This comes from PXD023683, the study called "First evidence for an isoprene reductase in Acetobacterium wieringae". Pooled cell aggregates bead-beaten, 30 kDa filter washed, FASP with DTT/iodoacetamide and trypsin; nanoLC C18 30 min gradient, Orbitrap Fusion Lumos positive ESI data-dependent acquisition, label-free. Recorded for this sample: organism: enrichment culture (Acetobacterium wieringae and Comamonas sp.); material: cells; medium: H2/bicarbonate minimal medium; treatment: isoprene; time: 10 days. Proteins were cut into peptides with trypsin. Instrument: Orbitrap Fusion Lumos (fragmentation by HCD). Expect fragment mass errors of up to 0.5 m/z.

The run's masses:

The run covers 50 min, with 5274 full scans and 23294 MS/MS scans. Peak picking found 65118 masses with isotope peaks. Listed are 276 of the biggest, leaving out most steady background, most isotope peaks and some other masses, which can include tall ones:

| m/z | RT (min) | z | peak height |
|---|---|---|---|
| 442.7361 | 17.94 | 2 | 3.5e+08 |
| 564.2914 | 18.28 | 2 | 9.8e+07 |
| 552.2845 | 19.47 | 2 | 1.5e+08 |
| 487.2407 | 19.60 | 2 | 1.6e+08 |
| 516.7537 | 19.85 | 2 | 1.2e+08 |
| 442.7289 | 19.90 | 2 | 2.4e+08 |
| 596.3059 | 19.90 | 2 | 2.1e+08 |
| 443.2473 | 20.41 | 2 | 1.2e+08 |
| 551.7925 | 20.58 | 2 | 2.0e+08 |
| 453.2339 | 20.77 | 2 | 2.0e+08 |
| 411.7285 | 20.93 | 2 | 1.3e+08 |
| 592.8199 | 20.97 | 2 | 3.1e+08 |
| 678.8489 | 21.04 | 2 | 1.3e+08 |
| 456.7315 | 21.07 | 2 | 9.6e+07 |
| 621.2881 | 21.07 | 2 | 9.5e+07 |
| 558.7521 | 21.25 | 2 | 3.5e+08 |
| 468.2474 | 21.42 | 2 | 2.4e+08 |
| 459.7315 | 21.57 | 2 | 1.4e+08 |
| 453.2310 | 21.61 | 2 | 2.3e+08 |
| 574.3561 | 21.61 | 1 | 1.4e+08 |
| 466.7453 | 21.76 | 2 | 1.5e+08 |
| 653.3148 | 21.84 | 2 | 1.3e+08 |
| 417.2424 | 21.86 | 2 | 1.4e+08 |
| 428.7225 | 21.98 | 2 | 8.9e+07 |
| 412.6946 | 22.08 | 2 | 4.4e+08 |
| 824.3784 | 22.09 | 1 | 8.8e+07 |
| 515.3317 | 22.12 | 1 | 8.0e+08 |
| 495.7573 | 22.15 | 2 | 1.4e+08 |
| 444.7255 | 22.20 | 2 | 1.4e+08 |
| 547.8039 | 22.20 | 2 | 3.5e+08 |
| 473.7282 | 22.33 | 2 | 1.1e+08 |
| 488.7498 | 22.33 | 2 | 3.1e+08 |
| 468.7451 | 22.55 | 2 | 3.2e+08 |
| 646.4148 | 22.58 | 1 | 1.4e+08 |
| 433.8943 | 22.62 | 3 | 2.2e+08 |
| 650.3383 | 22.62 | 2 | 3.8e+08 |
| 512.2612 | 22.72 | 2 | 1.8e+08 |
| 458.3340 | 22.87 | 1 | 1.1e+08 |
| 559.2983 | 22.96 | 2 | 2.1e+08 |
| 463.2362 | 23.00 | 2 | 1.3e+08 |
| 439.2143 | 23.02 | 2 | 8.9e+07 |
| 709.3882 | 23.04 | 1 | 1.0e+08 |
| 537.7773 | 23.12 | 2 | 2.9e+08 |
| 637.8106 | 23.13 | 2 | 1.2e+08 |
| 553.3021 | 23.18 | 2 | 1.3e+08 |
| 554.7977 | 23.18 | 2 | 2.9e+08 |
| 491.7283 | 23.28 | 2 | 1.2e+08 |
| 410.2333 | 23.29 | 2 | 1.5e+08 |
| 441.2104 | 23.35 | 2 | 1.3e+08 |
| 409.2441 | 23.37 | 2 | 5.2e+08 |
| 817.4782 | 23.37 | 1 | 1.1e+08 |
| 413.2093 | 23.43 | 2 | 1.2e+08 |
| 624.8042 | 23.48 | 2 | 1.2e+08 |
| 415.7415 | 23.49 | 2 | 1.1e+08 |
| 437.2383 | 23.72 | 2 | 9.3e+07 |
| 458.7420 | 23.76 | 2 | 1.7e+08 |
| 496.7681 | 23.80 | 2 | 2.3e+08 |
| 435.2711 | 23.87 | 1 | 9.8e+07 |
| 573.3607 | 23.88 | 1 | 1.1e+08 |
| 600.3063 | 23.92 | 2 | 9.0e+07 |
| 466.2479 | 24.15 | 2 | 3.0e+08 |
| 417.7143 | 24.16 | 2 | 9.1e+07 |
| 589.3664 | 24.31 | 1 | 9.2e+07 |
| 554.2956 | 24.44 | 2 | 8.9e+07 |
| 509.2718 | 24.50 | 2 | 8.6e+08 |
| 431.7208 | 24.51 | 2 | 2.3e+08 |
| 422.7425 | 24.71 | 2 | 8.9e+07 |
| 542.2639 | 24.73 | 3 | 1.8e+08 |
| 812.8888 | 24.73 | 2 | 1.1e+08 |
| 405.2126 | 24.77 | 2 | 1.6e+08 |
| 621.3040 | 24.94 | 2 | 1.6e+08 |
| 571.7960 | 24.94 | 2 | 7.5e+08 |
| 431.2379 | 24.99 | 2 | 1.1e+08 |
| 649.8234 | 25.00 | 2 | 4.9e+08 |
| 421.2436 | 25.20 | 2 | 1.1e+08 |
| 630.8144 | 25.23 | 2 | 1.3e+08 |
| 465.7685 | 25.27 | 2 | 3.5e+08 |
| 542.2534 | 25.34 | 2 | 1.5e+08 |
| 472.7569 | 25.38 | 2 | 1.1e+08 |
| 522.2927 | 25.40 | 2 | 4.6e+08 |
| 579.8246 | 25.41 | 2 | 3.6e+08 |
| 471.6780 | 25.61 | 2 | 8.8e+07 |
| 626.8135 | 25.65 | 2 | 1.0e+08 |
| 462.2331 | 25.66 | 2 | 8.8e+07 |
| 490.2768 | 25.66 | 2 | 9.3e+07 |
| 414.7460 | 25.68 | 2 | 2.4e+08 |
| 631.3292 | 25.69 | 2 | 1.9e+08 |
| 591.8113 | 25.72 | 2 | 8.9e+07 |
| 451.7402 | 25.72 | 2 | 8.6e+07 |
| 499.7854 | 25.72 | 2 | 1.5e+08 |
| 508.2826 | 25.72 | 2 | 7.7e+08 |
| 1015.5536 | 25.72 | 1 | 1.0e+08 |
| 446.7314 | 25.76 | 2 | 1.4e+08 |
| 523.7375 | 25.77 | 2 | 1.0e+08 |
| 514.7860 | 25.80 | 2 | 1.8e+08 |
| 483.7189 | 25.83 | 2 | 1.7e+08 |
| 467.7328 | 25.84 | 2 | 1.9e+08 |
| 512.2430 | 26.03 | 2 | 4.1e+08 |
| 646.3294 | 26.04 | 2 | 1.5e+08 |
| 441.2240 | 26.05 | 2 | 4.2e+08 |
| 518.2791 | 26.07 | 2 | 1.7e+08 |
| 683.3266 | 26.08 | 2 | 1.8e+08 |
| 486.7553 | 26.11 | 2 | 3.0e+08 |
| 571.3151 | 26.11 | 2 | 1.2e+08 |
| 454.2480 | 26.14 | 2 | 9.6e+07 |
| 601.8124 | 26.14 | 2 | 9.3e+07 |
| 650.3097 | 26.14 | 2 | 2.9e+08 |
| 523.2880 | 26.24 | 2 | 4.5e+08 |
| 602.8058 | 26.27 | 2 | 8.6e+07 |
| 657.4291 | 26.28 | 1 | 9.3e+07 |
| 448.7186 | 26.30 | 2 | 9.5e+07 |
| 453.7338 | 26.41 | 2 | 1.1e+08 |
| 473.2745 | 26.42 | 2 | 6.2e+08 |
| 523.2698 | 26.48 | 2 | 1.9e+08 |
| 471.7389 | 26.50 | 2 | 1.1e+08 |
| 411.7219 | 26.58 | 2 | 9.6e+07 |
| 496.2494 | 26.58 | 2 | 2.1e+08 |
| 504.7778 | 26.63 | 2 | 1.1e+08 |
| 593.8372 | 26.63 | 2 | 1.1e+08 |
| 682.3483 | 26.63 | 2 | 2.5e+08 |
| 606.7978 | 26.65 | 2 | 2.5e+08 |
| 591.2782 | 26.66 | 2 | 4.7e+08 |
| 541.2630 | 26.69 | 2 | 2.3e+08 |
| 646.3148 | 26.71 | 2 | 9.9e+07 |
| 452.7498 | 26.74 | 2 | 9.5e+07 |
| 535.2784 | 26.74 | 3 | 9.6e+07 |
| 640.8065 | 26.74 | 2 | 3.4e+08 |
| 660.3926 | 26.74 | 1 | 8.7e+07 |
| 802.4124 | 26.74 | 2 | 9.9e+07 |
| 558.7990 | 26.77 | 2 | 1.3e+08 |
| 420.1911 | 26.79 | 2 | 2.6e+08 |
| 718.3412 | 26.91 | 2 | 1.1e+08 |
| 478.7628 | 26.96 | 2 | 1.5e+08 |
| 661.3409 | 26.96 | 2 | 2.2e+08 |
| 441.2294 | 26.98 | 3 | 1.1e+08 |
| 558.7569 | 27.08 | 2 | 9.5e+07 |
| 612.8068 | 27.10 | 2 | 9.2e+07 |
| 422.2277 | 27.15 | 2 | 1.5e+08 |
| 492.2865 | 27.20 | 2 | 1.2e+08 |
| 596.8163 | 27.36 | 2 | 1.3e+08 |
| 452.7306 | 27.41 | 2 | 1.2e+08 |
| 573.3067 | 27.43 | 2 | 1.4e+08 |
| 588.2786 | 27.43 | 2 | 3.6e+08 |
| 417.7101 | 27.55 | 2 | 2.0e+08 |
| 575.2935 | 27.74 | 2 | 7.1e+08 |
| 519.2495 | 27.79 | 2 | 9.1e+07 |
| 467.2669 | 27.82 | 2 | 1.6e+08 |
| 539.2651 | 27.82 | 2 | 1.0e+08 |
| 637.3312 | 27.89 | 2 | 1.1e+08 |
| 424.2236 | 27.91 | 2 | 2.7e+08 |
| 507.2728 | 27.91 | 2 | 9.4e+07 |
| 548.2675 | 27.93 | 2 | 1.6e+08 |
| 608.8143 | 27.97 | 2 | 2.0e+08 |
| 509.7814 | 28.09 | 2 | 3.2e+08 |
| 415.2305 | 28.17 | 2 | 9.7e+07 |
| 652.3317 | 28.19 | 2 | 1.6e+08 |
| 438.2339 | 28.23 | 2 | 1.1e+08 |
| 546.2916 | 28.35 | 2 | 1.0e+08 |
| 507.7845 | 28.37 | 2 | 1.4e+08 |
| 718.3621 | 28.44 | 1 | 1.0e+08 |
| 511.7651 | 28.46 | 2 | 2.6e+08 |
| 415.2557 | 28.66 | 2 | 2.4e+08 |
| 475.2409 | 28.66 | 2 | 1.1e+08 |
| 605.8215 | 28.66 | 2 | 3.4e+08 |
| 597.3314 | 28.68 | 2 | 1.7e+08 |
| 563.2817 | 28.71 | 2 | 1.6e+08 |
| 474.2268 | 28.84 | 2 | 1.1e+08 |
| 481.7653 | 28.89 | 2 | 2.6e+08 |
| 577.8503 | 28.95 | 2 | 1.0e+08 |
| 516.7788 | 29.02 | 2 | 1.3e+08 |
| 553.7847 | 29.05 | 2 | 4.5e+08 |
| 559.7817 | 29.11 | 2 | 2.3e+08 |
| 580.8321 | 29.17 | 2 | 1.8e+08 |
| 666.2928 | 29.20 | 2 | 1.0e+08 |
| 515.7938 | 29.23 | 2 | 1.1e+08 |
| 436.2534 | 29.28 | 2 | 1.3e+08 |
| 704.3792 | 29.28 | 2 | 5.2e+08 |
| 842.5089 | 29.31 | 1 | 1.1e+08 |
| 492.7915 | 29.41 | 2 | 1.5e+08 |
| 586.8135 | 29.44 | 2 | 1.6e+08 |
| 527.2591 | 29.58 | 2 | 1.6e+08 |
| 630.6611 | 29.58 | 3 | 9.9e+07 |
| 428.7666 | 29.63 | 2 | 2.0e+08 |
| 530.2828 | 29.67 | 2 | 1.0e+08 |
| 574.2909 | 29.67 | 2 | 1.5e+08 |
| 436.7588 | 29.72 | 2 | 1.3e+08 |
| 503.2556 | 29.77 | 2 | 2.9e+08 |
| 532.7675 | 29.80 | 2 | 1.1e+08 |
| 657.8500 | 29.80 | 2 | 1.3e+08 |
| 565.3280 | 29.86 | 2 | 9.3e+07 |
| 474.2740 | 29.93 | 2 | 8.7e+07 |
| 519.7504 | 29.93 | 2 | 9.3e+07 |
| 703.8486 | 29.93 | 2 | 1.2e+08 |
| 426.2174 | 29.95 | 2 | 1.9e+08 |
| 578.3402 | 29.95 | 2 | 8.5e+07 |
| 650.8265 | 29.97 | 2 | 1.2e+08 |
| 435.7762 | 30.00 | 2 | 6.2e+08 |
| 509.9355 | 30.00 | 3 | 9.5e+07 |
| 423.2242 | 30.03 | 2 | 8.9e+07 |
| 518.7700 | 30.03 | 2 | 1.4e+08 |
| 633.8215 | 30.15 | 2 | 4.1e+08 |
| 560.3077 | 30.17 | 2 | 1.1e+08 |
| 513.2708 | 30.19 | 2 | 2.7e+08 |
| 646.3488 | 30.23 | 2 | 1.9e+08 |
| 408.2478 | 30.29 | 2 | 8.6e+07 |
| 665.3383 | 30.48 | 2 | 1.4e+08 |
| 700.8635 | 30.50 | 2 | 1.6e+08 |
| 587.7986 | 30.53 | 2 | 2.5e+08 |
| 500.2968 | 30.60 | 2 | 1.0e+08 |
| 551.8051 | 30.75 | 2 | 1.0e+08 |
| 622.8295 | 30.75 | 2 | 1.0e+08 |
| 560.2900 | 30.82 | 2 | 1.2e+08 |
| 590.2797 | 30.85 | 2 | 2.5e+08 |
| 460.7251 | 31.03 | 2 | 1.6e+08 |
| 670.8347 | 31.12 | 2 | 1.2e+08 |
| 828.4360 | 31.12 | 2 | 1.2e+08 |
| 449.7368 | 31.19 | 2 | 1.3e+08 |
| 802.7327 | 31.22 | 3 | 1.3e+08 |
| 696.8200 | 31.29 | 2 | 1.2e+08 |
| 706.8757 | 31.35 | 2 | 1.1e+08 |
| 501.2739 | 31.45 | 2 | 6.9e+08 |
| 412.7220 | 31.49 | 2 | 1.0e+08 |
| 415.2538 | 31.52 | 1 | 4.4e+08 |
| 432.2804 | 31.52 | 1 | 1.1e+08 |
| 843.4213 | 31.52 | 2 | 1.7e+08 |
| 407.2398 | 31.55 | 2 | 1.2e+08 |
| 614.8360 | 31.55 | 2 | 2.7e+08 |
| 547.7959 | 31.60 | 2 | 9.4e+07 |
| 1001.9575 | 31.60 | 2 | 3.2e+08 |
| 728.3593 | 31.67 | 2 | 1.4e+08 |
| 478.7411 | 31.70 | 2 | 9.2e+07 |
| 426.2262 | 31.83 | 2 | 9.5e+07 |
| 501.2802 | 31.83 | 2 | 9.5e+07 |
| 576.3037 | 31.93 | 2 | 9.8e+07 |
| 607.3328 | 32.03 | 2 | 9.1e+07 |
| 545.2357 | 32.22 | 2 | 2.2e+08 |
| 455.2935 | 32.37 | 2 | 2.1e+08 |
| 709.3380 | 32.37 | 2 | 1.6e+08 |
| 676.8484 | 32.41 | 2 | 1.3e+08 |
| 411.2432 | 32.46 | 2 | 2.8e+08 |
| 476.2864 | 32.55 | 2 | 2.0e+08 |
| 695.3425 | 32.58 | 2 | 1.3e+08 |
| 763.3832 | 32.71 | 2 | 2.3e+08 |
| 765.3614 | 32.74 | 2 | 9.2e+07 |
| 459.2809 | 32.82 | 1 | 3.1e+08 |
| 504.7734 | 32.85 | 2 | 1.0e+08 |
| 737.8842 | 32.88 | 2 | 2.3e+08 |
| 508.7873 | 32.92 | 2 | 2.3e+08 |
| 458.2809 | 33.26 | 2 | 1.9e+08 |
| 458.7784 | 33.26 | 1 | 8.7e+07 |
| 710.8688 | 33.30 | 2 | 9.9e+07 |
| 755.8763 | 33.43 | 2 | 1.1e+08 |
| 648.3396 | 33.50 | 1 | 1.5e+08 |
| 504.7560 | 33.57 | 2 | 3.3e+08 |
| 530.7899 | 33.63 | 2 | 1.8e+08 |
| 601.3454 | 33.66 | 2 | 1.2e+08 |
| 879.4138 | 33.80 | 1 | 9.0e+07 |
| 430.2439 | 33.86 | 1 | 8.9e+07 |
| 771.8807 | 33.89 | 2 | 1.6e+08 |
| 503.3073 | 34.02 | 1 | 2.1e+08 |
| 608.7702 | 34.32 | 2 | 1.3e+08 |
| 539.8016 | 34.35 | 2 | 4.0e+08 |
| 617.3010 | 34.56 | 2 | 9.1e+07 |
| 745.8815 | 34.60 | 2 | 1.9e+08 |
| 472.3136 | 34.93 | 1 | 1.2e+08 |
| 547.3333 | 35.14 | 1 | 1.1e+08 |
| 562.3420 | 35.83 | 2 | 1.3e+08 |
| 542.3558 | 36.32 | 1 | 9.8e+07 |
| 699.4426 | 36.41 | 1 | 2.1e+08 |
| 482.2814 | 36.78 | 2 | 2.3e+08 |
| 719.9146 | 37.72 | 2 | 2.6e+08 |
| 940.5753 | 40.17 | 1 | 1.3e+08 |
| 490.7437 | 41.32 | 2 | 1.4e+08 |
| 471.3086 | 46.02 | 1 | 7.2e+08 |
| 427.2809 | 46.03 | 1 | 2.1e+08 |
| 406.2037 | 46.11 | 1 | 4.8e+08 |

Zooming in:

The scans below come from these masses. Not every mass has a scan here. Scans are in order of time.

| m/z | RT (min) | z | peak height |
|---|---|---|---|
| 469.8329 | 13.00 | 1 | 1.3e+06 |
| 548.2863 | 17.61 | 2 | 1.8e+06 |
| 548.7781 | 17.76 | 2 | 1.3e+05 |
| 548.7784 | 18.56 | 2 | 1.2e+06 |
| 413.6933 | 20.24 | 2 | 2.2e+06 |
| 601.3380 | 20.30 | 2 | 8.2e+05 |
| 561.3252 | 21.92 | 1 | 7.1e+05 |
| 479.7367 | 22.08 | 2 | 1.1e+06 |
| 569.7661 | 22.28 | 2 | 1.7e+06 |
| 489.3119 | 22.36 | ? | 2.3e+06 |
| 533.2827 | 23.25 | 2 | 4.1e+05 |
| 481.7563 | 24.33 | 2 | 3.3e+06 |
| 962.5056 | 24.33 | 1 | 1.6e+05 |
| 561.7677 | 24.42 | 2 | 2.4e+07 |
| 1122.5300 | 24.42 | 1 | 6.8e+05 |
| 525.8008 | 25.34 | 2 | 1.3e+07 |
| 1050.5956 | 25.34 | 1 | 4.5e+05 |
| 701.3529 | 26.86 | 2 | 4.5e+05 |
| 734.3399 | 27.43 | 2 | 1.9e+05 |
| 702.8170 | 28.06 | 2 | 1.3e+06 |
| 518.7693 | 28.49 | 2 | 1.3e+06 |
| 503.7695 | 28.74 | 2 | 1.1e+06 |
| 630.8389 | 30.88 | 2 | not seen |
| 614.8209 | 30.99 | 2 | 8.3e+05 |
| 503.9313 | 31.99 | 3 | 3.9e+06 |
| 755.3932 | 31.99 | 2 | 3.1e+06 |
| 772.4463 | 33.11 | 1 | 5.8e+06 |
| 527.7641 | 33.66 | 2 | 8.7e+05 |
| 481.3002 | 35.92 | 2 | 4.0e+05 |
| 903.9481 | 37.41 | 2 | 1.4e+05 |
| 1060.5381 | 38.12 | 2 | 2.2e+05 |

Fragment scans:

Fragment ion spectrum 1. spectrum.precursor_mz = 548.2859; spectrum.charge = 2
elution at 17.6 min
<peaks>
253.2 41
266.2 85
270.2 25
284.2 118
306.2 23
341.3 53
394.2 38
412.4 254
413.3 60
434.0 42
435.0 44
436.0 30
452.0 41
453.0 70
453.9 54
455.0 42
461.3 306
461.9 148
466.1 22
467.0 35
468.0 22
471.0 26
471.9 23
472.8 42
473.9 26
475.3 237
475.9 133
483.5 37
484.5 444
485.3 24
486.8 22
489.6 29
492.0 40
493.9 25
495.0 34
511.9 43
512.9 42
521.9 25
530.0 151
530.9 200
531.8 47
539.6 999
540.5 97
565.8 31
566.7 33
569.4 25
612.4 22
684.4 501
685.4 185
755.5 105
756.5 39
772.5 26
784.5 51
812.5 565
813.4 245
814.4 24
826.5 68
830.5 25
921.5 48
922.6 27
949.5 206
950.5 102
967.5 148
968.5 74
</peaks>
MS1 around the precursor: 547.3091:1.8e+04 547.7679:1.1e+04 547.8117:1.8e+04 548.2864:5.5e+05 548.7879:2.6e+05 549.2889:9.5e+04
Interpretation: IRNANDAGHK
Probability correct: 99%
Other possibilities: none found
Ion assignments:
284.2 → y2
341.3 → y3
412.4 → y4
826.5 → y8
270.2 → b2
569.4 → b5
684.4 → b6
755.5 → b7
812.5 → b8
949.5 → b9
475.3 → b9++
266.2 → y2-H2O
394.2 → y4-H2O
253.2 → b2-NH3
784.5 → a8
921.5 → a9
539.6 → prec-H2O++
413.3 → y4 isotope
685.4 → b6 isotope
756.5 → b7 isotope
813.4 → b8 isotope
950.5 → b9 isotope

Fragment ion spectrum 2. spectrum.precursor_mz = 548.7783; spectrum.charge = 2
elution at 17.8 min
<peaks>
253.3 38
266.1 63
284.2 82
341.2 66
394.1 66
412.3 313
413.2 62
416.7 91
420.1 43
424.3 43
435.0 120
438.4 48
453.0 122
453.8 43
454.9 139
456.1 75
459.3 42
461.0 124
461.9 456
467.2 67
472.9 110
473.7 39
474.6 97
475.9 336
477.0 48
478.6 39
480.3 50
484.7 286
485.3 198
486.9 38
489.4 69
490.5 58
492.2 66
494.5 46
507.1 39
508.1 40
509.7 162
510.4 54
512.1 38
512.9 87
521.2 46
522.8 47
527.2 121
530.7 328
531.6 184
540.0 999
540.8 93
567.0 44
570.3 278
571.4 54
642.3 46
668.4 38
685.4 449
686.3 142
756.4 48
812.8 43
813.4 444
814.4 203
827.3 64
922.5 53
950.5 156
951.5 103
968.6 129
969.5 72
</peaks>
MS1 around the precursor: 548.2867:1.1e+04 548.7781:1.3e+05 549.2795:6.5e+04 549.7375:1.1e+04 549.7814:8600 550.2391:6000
Relative to scan 1, this peptide measures about 0.98 Da heavier. Recurring here: that scan's y2, y3 and y4.
Interpretation: IRNAN[+0.9840]DAGHK
Probability correct: 98%
Other possibilities: none found
Ion assignments:
284.2 → y2
341.2 → y3
412.3 → y4
527.2 → y5
642.3 → y6
492.2 → y9++
570.3 → b5
685.4 → b6
756.4 → b7
813.4 → b8
950.5 → b9
475.9 → b9++
266.1 → y2-H2O
253.3 → b2-NH3
438.4 → b4-NH3
668.4 → b6-NH3
922.5 → a9
540.0 → prec-H2O++
413.2 → y4 isotope
571.4 → b5 isotope
686.3 → b6 isotope
814.4 → b8 isotope
951.5 → b9 isotope

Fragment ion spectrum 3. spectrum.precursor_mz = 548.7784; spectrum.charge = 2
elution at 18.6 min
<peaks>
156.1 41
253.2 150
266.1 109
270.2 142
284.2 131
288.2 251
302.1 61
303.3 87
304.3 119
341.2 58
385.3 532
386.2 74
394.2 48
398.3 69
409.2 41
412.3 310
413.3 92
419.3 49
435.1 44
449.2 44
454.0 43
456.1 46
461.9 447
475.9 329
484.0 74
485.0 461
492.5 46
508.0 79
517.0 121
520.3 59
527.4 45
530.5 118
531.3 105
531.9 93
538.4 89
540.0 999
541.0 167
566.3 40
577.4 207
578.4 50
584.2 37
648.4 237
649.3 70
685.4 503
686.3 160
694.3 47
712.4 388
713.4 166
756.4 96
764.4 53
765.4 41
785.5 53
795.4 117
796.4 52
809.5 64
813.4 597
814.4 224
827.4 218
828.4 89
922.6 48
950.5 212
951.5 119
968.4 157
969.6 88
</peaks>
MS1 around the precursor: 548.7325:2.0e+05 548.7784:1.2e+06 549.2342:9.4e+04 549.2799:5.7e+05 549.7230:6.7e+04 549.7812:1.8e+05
Same precursor as scan 2. A modification may sit on another residue here, which would move the fragments between the two sites. Shared peaks include scan 2's b8, b9, b9++, y2, y3, y4, y5 and y9++.
Interpretation: IRN[+0.9840]ANDAGHK
Probability correct: 99%
Other possibilities: none found
Ion assignments:
284.2 → y2
341.2 → y3
412.3 → y4
527.4 → y5
712.4 → y7
827.4 → y8
492.5 → y9++
270.2 → b2
385.3 → b3
685.4 → b6
756.4 → b7
813.4 → b8
950.5 → b9
475.9 → b9++
394.2 → y4-H2O
694.3 → y7-H2O
809.5 → y8-H2O
253.2 → b2-NH3
795.4 → b8-H2O
785.5 → a8
922.6 → a9
540.0 → prec-H2O++
386.2 → b3 isotope
413.3 → y4 isotope
686.3 → b6 isotope
713.4 → y7 isotope
814.4 → b8 isotope
828.4 → y8 isotope
951.5 → b9 isotope

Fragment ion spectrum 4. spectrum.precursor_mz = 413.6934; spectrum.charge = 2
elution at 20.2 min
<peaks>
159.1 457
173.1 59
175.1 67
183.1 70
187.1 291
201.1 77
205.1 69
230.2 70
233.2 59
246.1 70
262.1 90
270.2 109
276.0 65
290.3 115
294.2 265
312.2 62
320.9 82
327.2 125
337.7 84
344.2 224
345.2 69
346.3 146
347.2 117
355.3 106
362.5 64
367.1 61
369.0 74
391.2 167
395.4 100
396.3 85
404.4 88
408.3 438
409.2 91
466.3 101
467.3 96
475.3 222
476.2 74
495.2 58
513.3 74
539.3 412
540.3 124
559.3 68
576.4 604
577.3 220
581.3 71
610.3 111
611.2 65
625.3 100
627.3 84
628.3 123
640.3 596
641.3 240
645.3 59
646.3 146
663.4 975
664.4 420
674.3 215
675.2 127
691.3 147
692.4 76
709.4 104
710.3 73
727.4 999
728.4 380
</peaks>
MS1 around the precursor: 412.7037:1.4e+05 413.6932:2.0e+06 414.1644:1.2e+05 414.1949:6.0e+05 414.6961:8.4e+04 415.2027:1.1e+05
Interpretation: VSTMNM[+15.9949]K
Probability correct: 98%
Other possibilities: none found
Ion assignments:
294.2 → y2
408.3 → y3
539.3 → y4
640.3 → y5
320.9 → y5++
727.4 → y6
187.1 → b2
709.4 → y6-H2O
159.1 → a2
270.2 → b3-H2O or y4++
391.2 → y3-NH3 or a4
409.2 → y3 isotope
540.3 → y4 isotope
641.3 → y5 isotope
728.4 → y6 isotope

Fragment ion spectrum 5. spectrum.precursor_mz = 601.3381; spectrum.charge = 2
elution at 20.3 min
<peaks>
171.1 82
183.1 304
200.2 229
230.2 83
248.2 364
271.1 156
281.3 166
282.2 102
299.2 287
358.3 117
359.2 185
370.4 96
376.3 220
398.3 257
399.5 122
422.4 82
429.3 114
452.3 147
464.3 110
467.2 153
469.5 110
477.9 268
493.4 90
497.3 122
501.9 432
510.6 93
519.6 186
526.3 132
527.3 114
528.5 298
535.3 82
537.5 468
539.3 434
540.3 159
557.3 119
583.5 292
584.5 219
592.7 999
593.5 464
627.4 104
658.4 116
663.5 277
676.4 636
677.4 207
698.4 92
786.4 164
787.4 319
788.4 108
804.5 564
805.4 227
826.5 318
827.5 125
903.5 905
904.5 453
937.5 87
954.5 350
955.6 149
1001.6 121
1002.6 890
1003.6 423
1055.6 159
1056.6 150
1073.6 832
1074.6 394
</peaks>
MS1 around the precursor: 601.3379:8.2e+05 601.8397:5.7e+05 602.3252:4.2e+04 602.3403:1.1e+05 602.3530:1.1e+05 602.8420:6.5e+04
Interpretation: KAVVQHYQTK
Probability correct: 99%
Other possibilities: none found
Ion assignments:
248.2 → y2
376.3 → y3
539.3 → y4
676.4 → y5
804.5 → y6
903.5 → y7
452.3 → y7++
1002.6 → y8
501.9 → y8++
1073.6 → y9
537.5 → y9++
200.2 → b2
299.2 → b3
398.3 → b4
526.3 → b5
663.5 → b6
826.5 → b7
954.5 → b8
477.9 → b8++
1055.6 → b9
230.2 → y2-H2O
358.3 → y3-H2O
359.2 → y3-NH3
658.4 → y5-H2O
786.4 → y6-H2O
183.1 → b2-NH3
281.3 → b3-H2O
937.5 → b8-NH3
370.4 → a4
528.5 → b9++ or y9-H2O++
592.7 → prec-H2O++
540.3 → y4 isotope
677.4 → y5 isotope
805.4 → y6 isotope
827.5 → b7 isotope
904.5 → y7 isotope
955.6 → b8 isotope
1003.6 → y8 isotope
1074.6 → y9 isotope

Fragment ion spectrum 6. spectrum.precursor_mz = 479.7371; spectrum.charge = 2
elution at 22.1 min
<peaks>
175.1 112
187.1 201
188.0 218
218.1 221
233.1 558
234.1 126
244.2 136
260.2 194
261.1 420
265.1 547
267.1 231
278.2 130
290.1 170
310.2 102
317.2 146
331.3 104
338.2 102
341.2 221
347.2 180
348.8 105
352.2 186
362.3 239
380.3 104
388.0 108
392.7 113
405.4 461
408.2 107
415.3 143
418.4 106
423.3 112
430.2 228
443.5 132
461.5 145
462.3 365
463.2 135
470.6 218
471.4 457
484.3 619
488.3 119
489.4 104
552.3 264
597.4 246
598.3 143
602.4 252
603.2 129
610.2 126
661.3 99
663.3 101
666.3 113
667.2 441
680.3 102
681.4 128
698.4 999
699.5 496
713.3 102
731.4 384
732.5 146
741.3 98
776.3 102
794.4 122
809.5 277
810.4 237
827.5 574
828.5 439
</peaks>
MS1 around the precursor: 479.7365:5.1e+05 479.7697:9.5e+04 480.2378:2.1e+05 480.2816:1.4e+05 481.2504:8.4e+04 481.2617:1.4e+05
Interpretation: METIHEAK
Probability correct: 99%
Other possibilities: none found
Ion assignments:
218.1 → y2
347.2 → y3
484.3 → y4
597.4 → y5
698.4 → y6
827.5 → y7
261.1 → b2
362.3 → b3
741.3 → b6
681.4 → y6-NH3
809.5 → y7-H2O
794.4 → b7-H2O
233.1 → a2
699.5 → y6 isotope

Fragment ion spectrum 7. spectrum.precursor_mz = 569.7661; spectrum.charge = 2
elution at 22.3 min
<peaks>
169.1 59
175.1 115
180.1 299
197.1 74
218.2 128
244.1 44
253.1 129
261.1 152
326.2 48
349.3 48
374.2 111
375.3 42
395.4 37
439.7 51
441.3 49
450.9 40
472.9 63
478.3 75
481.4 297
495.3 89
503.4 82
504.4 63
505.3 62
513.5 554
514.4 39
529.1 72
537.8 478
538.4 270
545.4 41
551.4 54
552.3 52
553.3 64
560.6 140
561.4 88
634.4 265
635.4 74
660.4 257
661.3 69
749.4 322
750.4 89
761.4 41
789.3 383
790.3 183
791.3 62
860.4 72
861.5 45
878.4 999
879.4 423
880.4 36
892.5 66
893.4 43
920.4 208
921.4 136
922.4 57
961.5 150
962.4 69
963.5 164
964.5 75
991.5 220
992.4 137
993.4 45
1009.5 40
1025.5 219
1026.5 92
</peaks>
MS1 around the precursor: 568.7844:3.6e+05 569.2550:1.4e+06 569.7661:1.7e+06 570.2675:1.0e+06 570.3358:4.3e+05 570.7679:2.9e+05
Interpretation: IM[+15.9949]EDMEAKR
Probability correct: 99%
Other possibilities: none found
Ion assignments:
175.1 → y1
374.2 → y3
503.4 → y4
634.4 → y5
749.4 → y6
878.4 → y7
439.7 → y7++
1025.5 → y8
513.5 → y8++
261.1 → b2
964.5 → b8
860.4 → y7-H2O
635.4 → y5 isotope
750.4 → y6 isotope
861.5 → y7-H2O isotope
879.4 → y7 isotope
1026.5 → y8 isotope

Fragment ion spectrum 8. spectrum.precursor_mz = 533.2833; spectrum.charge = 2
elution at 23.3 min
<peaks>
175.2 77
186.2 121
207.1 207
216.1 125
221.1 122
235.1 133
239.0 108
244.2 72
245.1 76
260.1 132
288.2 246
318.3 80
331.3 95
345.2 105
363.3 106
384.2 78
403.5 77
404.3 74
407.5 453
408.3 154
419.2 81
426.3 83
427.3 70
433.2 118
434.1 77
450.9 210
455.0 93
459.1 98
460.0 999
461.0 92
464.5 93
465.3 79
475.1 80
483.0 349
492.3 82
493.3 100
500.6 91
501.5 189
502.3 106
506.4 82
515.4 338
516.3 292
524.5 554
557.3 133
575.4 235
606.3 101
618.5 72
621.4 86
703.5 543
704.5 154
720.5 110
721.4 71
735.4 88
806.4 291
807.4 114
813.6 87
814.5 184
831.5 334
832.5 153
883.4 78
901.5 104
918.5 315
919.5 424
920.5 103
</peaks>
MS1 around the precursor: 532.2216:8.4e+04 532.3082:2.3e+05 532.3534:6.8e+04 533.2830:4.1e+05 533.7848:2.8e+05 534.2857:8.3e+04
Interpretation: FSQKDEALK
Probability correct: 99%
Other possibilities: none found
Ion assignments:
260.1 → y2
331.3 → y3
575.4 → y5
288.2 → y5++
703.5 → y6
831.5 → y7
918.5 → y8
460.0 → y8++
235.1 → b2
363.3 → b3
606.3 → b5
735.4 → b6
806.4 → b7
919.5 → b8
557.3 → y5-H2O
814.5 → y7-NH3
345.2 → b3-H2O
207.1 → a2
901.5 → b8-H2O or y8-NH3
524.5 → prec-H2O++
704.5 → y6 isotope
807.4 → b7 isotope
832.5 → y7 isotope
920.5 → b8 isotope

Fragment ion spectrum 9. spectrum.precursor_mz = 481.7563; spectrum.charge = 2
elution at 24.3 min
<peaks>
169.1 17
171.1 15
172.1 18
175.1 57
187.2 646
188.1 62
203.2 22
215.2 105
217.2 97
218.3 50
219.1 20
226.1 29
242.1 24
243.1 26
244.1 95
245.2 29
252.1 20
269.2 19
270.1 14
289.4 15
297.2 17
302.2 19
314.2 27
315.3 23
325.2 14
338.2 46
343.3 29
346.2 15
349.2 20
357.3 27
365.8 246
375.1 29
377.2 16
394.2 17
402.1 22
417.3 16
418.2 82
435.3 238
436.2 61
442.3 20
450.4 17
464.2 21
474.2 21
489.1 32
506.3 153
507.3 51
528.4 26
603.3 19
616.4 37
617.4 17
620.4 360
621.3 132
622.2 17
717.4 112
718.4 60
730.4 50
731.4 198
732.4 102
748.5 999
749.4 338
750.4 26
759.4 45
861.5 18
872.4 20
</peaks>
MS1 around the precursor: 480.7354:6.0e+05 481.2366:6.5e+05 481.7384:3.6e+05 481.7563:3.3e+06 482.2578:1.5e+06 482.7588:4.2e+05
Interpretation: TIQNAPYR
Probability correct: 99%
Other possibilities: none found
Ion assignments:
175.1 → y1
338.2 → y2
435.3 → y3
506.3 → y4
620.4 → y5
748.5 → y6
215.2 → b2
343.3 → b3
528.4 → b5
418.2 → y3-NH3
730.4 → y6-H2O
731.4 → y6-NH3
187.2 → a2
436.2 → y3 isotope
507.3 → y4 isotope
621.3 → y5 isotope
732.4 → y6-NH3 isotope
749.4 → y6 isotope

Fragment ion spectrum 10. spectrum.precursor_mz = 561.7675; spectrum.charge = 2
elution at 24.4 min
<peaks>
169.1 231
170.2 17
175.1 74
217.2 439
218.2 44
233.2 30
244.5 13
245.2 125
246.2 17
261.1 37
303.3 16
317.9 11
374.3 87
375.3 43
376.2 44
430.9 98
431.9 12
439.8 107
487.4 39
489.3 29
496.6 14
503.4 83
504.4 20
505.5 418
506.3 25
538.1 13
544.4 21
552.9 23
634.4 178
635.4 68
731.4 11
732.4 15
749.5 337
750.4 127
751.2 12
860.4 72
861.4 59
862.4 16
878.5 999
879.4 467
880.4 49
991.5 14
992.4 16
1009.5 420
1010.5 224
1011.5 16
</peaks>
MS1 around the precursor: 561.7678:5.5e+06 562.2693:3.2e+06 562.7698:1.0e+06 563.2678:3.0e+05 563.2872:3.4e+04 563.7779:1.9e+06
Relative to scan 7, the neutral mass is about 16.00 Da lighter. Recurring here: that scan's y1, y4, y5, y6, y7 and y7++. Shifted by that mass, divided by the ion's charge: scan 7's b2 to 245.2, y8 to 1009.5, y8++ to 505.5.
Interpretation: IMEDMEAKR
Probability correct: 99%
Other possibilities: none found
Ion assignments:
175.1 → y1
303.3 → y2
503.4 → y4
634.4 → y5
749.5 → y6
878.5 → y7
439.8 → y7++
1009.5 → y8
505.5 → y8++
245.2 → b2
489.3 → b4
860.4 → y7-H2O
430.9 → y7-H2O++
991.5 → y8-H2O
217.2 → a2
374.3 → y3 or b3
552.9 → prec-H2O++
504.4 → y4 isotope
635.4 → y5 isotope
750.4 → y6 isotope
879.4 → y7 isotope
1010.5 → y8 isotope

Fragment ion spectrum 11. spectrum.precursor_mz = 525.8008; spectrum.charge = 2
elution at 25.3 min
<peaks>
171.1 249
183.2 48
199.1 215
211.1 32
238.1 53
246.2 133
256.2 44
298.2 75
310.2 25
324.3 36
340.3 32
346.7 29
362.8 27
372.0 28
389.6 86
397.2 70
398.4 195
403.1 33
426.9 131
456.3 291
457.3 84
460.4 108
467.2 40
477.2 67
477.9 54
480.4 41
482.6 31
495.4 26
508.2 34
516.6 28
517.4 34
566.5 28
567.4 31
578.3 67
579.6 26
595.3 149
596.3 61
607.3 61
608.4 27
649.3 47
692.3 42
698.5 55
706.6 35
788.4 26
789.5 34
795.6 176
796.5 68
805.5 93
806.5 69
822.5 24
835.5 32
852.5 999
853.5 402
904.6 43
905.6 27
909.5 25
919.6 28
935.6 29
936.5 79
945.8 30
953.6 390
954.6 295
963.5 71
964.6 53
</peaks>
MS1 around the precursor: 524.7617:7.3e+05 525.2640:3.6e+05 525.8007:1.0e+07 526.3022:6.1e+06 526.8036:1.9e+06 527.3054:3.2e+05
Interpretation: PTGPNQPIVK
Probability correct: 99%
Other possibilities: none found
Ion assignments:
246.2 → y2
456.3 → y4
698.5 → y6
795.6 → y7
398.4 → y7++
852.5 → y8
426.9 → y8++
953.6 → y9
199.1 → b2
256.2 → b3
467.2 → b5
595.3 → b6
692.3 → b7
805.5 → b8
904.6 → b9
835.5 → y8-NH3
935.6 → y9-H2O
936.5 → y9-NH3
238.1 → b3-H2O
578.3 → b6-NH3
788.4 → b8-NH3
171.1 → a2
457.3 → y4 isotope
596.3 → b6 isotope
796.5 → y7 isotope
853.5 → y8 isotope
905.6 → b9 isotope
954.6 → y9 isotope

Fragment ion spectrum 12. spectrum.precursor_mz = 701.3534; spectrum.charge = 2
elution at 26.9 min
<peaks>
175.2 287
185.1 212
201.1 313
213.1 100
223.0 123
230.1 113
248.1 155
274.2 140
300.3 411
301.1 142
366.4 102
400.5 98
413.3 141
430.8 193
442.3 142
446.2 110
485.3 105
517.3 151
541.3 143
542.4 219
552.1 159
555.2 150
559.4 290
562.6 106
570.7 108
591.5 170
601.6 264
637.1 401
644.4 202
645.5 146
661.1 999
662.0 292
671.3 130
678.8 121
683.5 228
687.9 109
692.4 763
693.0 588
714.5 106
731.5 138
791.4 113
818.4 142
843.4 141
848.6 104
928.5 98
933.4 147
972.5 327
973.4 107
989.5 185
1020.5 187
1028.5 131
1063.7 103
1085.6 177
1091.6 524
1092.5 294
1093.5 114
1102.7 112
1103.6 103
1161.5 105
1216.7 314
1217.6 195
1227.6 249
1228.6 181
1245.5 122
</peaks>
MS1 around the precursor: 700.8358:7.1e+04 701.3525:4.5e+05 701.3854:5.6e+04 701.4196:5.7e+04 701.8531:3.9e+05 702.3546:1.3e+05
Interpretation: EAVIEEGDIRDR
Probability correct: 95%
Other possibilities: none found
Ion assignments:
175.2 → y1
446.2 → y3
559.4 → y4
731.5 → y6
366.4 → y6++
430.8 → y7++
989.5 → y8
1102.7 → y9
552.1 → y9++
601.6 → y10++
637.1 → y11++
201.1 → b2
300.3 → b3
413.3 → b4
542.4 → b5
671.3 → b6
843.4 → b8
1227.6 → b11
972.5 → y8-NH3
1085.6 → y9-NH3
928.5 → a9
692.4 → prec-H2O++
973.4 → y8-NH3 isotope
1228.6 → b11 isotope

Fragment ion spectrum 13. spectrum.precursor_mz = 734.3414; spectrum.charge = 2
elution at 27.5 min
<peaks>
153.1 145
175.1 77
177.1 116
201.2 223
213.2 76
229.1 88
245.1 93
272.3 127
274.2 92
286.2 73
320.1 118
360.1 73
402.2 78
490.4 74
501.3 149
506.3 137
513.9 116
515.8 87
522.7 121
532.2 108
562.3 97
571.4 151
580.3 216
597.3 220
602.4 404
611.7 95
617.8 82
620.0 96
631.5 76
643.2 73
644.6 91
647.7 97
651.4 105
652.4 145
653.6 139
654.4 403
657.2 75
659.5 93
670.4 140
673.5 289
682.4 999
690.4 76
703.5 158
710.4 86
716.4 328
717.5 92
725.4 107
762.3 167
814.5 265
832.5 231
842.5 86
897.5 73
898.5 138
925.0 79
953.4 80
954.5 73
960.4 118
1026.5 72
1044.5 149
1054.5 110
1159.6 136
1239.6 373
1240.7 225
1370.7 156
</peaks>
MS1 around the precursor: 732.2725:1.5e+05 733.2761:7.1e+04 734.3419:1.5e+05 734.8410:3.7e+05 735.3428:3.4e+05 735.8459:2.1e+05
Interpretation: PMGQTNELYGTEK
Probability correct: 99%
Other possibilities: none found
Ion assignments:
597.3 → y5
710.4 → y6
953.4 → y8
1054.5 → y9
1239.6 → y11
1370.7 → y12
229.1 → b2
286.2 → b3
360.1 → y3-NH3
580.3 → y5-NH3
201.2 → a2
725.4 → prec-H2O++
1240.7 → y11 isotope

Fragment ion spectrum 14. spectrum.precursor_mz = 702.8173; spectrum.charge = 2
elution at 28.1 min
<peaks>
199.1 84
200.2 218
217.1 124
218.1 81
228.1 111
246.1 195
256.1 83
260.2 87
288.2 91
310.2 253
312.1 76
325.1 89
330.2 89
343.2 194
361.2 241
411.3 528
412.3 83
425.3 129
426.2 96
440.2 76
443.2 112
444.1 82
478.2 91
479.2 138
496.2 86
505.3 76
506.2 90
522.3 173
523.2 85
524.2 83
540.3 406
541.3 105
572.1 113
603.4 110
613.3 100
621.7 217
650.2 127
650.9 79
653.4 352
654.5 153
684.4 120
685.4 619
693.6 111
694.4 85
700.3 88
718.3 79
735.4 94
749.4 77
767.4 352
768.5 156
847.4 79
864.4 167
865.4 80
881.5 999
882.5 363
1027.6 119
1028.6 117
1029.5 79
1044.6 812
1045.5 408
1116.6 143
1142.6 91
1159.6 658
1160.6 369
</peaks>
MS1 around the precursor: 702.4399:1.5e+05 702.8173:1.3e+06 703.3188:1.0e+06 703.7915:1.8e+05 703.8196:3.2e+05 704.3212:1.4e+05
Interpretation: SGTDYNNLETYK
Probability correct: 99%
Other possibilities: none found
Ion assignments:
310.2 → y2
411.3 → y3
540.3 → y4
653.4 → y5
767.4 → y6
881.5 → y7
1044.6 → y8
1159.6 → y9
246.1 → b3
361.2 → b4
524.2 → b5
522.3 → y4-H2O
749.4 → y6-H2O
1027.6 → y8-NH3
1142.6 → y9-NH3
228.1 → b3-H2O
343.2 → b4-H2O
506.2 → b5-H2O
735.4 → b7-NH3
847.4 → b8-H2O
496.2 → a5
412.3 → y3 isotope
541.3 → y4 isotope
654.5 → y5 isotope
768.5 → y6 isotope
882.5 → y7 isotope
1045.5 → y8 isotope
1160.6 → y9 isotope

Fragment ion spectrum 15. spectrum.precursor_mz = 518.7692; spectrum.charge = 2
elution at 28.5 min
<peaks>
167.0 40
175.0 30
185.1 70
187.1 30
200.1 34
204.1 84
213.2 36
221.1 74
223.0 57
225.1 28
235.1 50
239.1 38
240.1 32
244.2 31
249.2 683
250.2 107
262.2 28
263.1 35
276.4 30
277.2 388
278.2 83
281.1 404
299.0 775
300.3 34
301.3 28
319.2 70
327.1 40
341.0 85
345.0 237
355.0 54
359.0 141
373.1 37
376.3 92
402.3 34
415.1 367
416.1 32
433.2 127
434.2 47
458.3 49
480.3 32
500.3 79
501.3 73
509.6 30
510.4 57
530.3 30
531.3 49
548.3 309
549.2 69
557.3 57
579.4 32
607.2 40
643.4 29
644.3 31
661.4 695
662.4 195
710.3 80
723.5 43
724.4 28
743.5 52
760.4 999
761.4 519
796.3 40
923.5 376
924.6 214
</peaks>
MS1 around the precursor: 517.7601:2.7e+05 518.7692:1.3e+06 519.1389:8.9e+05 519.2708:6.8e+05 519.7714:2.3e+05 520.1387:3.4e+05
Interpretation: IYVIDNDGK
Probability correct: 99%
Other possibilities: none found
Ion assignments:
204.1 → y2
319.2 → y3
433.2 → y4
548.3 → y5
661.4 → y6
760.4 → y7
923.5 → y8
277.2 → b2
376.3 → b3
530.3 → y5-H2O
531.3 → y5-NH3
643.4 → y6-H2O
644.3 → y6-NH3
743.5 → y7-NH3
249.2 → a2
434.2 → y4 isotope
549.2 → y5 isotope
662.4 → y6 isotope
761.4 → y7 isotope
924.6 → y8 isotope

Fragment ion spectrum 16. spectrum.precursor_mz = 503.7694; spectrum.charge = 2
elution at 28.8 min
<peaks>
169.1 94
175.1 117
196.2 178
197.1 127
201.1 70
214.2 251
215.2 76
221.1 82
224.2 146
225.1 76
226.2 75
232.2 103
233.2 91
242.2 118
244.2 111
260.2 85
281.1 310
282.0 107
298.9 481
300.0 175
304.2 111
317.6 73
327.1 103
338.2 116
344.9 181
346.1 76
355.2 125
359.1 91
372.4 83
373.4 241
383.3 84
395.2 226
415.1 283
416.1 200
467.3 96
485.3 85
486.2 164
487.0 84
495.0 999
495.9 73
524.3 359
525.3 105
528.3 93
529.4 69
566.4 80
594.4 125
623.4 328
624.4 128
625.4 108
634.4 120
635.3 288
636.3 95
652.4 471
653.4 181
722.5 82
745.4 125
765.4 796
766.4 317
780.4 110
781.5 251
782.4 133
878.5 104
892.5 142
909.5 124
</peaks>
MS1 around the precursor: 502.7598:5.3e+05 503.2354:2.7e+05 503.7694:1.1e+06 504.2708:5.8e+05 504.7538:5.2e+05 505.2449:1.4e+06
Interpretation: QLLQEYGR
Probability correct: 99%
Other possibilities: none found
Ion assignments:
175.1 → y1
232.2 → y2
395.2 → y3
524.3 → y4
652.4 → y5
765.4 → y6
383.3 → y6++
878.5 → y7
242.2 → b2
355.2 → b3
635.3 → y5-NH3
317.6 → y5-H2O++
224.2 → b2-H2O
338.2 → b3-NH3
594.4 → b5-H2O
214.2 → a2 or y2-H2O
327.1 → a3 or y5++
495.0 → prec-H2O++
525.3 → y4 isotope
636.3 → y5-NH3 isotope
653.4 → y5 isotope
766.4 → y6 isotope

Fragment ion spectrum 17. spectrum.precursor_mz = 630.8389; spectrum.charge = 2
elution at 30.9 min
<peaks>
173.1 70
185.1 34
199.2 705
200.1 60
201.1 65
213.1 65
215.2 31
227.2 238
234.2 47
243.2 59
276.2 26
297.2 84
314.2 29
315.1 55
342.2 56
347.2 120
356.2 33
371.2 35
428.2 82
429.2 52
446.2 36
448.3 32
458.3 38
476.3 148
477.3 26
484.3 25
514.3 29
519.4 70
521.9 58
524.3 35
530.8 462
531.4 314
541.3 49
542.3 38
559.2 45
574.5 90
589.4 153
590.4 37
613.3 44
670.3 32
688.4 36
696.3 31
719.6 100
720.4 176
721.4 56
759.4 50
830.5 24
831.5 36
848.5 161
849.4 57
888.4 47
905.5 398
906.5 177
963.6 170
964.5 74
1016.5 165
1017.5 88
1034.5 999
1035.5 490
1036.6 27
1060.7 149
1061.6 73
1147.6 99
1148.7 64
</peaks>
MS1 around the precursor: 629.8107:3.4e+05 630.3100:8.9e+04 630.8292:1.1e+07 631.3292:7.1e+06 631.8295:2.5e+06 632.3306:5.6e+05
Interpretation: LSPDESIATISK
Probability correct: 99%
Other possibilities: none found
Ion assignments:
234.2 → y2
347.2 → y3
448.3 → y4
519.4 → y5
719.6 → y7
848.5 → y8
963.6 → y9
1060.7 → y10
530.8 → y10++
1147.6 → y11
574.5 → y11++
201.1 → b2
542.3 → b5
830.5 → y8-H2O
831.5 → y8-NH3
524.3 → b5-H2O
173.1 → a2
514.3 → a5
849.4 → y8 isotope
964.5 → y9 isotope
1061.6 → y10 isotope
1148.7 → y11 isotope

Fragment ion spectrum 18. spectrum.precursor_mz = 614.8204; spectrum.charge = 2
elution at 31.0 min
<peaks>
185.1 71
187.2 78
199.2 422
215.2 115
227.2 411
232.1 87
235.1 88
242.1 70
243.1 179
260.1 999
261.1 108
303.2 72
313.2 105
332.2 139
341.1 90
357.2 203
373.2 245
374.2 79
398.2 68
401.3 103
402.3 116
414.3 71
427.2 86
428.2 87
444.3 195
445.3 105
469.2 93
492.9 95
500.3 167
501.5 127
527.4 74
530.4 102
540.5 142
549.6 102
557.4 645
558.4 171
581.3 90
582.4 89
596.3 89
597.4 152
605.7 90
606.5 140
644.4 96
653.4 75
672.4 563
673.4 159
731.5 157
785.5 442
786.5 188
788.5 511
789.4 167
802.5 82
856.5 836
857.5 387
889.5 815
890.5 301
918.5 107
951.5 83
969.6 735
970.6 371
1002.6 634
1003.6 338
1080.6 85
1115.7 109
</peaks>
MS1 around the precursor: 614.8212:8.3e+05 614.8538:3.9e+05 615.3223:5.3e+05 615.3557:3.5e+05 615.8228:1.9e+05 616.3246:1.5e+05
Interpretation: MQIAIDGPAGAGK
Probability correct: 99%
Other possibilities: none found
Ion assignments:
332.2 → y4
500.3 → y6
672.4 → y8
785.5 → y9
856.5 → y10
969.6 → y11
549.6 → y12++
260.1 → b2
373.2 → b3
444.3 → b4
187.2 → y2-NH3
951.5 → y11-H2O
1080.6 → y12-NH3
242.1 → b2-H2O
243.1 → b2-NH3
427.2 → b4-NH3
232.1 → a2
540.5 → b5-NH3 or y12-H2O++
557.4 → y7 or b5
605.7 → prec-H2O++
374.2 → b3 isotope
673.4 → y8 isotope
786.5 → y9 isotope
857.5 → y10 isotope
970.6 → y11 isotope

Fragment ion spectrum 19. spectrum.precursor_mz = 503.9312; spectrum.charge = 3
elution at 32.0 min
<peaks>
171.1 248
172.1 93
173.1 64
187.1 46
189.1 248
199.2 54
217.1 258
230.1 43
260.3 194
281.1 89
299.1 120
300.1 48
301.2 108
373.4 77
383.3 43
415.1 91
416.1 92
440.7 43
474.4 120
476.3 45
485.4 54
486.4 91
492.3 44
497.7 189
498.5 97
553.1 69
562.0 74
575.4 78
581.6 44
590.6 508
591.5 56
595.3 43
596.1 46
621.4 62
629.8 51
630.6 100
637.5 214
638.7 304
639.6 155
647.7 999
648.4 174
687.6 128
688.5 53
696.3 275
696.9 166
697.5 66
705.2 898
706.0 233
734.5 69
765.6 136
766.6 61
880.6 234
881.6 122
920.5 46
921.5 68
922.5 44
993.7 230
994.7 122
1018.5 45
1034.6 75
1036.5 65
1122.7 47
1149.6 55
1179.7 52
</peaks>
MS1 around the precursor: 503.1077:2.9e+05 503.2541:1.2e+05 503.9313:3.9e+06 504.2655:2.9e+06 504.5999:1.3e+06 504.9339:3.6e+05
Interpretation: TDNGELDKYTLLK
Probability correct: 99%
Other possibilities: none found
Ion assignments:
260.3 → y2
373.4 → y3
474.4 → y4
637.5 → y5
765.6 → y6
383.3 → y6++
880.6 → y7
993.7 → y8
497.7 → y8++
1122.7 → y9
562.0 → y9++
1179.7 → y10
590.6 → y10++
647.7 → y11++
705.2 → y12++
217.1 → b2
1036.5 → b9
199.2 → b2-H2O
1018.5 → b9-H2O
189.1 → a2
766.6 → y6 isotope
881.6 → y7 isotope
994.7 → y8 isotope

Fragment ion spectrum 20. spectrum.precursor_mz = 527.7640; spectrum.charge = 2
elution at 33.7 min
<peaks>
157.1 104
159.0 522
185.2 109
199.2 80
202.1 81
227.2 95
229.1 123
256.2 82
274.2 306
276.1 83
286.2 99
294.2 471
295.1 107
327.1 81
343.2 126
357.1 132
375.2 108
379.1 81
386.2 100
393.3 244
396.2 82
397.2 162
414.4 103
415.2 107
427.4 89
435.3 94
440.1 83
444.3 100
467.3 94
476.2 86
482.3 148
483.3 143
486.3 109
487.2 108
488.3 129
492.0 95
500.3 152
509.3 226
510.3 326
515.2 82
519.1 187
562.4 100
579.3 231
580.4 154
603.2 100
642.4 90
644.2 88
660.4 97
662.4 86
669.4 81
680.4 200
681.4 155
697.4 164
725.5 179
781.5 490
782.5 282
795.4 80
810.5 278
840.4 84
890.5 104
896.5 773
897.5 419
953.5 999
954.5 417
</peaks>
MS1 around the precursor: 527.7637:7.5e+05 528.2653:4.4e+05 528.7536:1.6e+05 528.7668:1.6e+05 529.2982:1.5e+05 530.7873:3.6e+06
Interpretation: TGDTTWVFK
Probability correct: 99%
Other possibilities: none found
Ion assignments:
294.2 → y2
393.3 → y3
579.3 → y4
680.4 → y5
781.5 → y6
896.5 → y7
953.5 → y8
274.2 → b3
375.2 → b4
476.2 → b5
256.2 → b3-H2O
357.1 → b4-H2O
644.2 → b6-H2O
662.4 → y5-H2O or b6
782.5 → y6 isotope
897.5 → y7 isotope
954.5 → y8 isotope

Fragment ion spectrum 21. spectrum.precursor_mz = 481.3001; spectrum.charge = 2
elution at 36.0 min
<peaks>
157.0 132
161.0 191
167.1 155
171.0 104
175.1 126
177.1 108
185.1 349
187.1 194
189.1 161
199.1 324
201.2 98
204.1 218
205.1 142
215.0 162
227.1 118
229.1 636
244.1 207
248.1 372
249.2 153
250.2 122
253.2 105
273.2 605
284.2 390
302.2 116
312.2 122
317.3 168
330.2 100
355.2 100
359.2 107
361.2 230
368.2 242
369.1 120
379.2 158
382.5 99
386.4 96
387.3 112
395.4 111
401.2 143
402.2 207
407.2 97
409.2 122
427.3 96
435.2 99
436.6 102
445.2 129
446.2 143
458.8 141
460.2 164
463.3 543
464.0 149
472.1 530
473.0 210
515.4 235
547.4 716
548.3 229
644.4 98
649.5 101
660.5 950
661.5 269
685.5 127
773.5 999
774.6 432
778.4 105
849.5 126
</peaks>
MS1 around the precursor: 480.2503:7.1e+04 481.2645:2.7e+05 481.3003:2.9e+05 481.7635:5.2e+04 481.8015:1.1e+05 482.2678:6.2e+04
Interpretation: STLLSVITK
Probability correct: 99%
Other possibilities: none found
Ion assignments:
248.1 → y2
361.2 → y3
460.2 → y4
547.4 → y5
660.5 → y6
773.5 → y7
189.1 → b2
302.2 → b3
171.0 → b2-H2O
284.2 → b3-H2O
387.3 → y7++ or a4
472.1 → prec-H2O++
548.3 → y5 isotope
661.5 → y6 isotope
774.6 → y7 isotope

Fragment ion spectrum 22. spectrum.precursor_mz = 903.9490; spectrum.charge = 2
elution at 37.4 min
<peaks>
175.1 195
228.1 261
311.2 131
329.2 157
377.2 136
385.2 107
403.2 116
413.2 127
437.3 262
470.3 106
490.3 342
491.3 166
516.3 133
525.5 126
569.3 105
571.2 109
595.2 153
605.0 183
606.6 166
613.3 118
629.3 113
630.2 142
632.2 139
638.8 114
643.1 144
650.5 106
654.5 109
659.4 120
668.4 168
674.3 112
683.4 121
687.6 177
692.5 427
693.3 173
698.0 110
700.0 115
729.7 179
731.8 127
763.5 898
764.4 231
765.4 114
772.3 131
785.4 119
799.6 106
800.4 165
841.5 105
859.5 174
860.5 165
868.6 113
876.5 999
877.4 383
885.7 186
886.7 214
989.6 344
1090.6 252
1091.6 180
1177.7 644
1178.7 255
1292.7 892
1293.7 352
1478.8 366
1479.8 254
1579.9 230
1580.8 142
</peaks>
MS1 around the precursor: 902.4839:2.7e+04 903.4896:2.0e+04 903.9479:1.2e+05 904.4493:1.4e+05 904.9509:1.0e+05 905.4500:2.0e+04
Interpretation: LNTWDSTILASDISDR
Probability correct: 99%
Other possibilities: none found
Ion assignments:
175.1 → y1
377.2 → y3
490.3 → y4
692.5 → y6
763.5 → y7
876.5 → y8
989.6 → y9
1090.6 → y10
1177.7 → y11
1292.7 → y12
1478.8 → y13
1579.9 → y14
228.1 → b2
329.2 → b3
630.2 → b5
674.3 → y6-H2O
859.5 → y8-NH3
311.2 → b3-H2O
613.3 → b5-NH3
800.4 → b7-H2O
693.3 → y6 isotope
764.4 → y7 isotope
877.4 → y8 isotope
1091.6 → y10 isotope
1178.7 → y11 isotope
1293.7 → y12 isotope
1479.8 → y13 isotope
1580.8 → y14 isotope

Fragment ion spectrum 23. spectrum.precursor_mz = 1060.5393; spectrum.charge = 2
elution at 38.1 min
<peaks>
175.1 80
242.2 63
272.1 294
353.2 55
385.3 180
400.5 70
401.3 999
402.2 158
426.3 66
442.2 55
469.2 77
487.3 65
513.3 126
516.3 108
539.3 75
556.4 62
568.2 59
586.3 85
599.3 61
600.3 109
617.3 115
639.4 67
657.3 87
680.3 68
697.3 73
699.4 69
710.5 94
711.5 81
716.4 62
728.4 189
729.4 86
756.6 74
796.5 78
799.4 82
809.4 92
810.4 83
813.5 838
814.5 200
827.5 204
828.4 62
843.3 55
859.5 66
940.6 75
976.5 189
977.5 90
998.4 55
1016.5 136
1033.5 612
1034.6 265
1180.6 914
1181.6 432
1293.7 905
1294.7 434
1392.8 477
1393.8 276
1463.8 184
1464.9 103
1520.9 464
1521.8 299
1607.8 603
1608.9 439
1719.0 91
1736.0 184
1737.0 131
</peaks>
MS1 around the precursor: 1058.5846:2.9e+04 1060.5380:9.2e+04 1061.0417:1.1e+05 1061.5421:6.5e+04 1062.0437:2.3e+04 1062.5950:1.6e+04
Interpretation: AAELQSGAVIFGYPVTDPER
Probability correct: 99%
Other possibilities: none found
Ion assignments:
175.1 → y1
401.3 → y3
516.3 → y4
617.3 → y5
716.4 → y6
813.5 → y7
976.5 → y8
1033.5 → y9
1180.6 → y10
1293.7 → y11
1392.8 → y12
1463.8 → y13
1520.9 → y14
1607.8 → y15
1736.0 → y16
272.1 → b3
385.3 → b4
513.3 → b5
657.3 → b7
728.4 → b8
827.5 → b9
940.6 → b10
599.3 → y5-H2O
699.4 → y6-NH3
796.5 → y7-NH3
1719.0 → y16-NH3
859.5 → y16-H2O++
639.4 → b7-H2O
710.5 → b8-H2O
809.4 → b9-H2O
799.4 → a9
600.3 → b6 or y5-NH3
402.2 → y3 isotope
729.4 → b8 isotope
814.5 → y7 isotope
828.4 → b9 isotope
977.5 → y8 isotope
1034.6 → y9 isotope
1181.6 → y10 isotope
1294.7 → y11 isotope
1393.8 → y12 isotope
1464.9 → y13 isotope
1521.8 → y14 isotope
1608.9 → y15 isotope
1737.0 → y16 isotope

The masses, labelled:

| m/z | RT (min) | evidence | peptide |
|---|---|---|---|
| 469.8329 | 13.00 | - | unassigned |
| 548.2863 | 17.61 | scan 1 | IRNANDAGHK |
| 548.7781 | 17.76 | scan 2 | IRNAN[+0.9840]DAGHK |
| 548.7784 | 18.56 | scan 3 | IRN[+0.9840]ANDAGHK |
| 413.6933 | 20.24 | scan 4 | VSTMNM[+15.9949]K |
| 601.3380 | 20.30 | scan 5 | KAVVQHYQTK |
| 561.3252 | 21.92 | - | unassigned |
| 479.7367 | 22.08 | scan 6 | METIHEAK |
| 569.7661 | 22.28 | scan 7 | IM[+15.9949]EDMEAKR |
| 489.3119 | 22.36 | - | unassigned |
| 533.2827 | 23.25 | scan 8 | FSQKDEALK |
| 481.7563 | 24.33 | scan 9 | TIQNAPYR |
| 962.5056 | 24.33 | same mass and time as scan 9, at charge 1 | TIQNAPYR |
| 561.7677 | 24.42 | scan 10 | IMEDMEAKR |
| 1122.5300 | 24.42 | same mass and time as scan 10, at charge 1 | IMEDMEAKR |
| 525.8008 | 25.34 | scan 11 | PTGPNQPIVK |
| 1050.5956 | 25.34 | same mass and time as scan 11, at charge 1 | PTGPNQPIVK |
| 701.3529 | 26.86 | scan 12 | EAVIEEGDIRDR |
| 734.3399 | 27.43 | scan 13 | PMGQTNELYGTEK |
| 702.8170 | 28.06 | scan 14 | SGTDYNNLETYK |
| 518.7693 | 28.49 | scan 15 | IYVIDNDGK |
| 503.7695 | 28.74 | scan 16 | QLLQEYGR |
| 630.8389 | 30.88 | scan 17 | LSPDESIATISK |
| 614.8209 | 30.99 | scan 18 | MQIAIDGPAGAGK |
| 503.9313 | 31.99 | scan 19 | TDNGELDKYTLLK |
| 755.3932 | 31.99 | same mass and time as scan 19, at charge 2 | TDNGELDKYTLLK |
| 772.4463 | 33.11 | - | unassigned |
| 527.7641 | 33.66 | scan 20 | TGDTTWVFK |
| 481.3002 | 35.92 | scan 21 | STLLSVITK |
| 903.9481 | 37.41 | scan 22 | LNTWDSTILASDISDR |
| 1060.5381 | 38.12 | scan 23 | AAELQSGAVIFGYPVTDPER |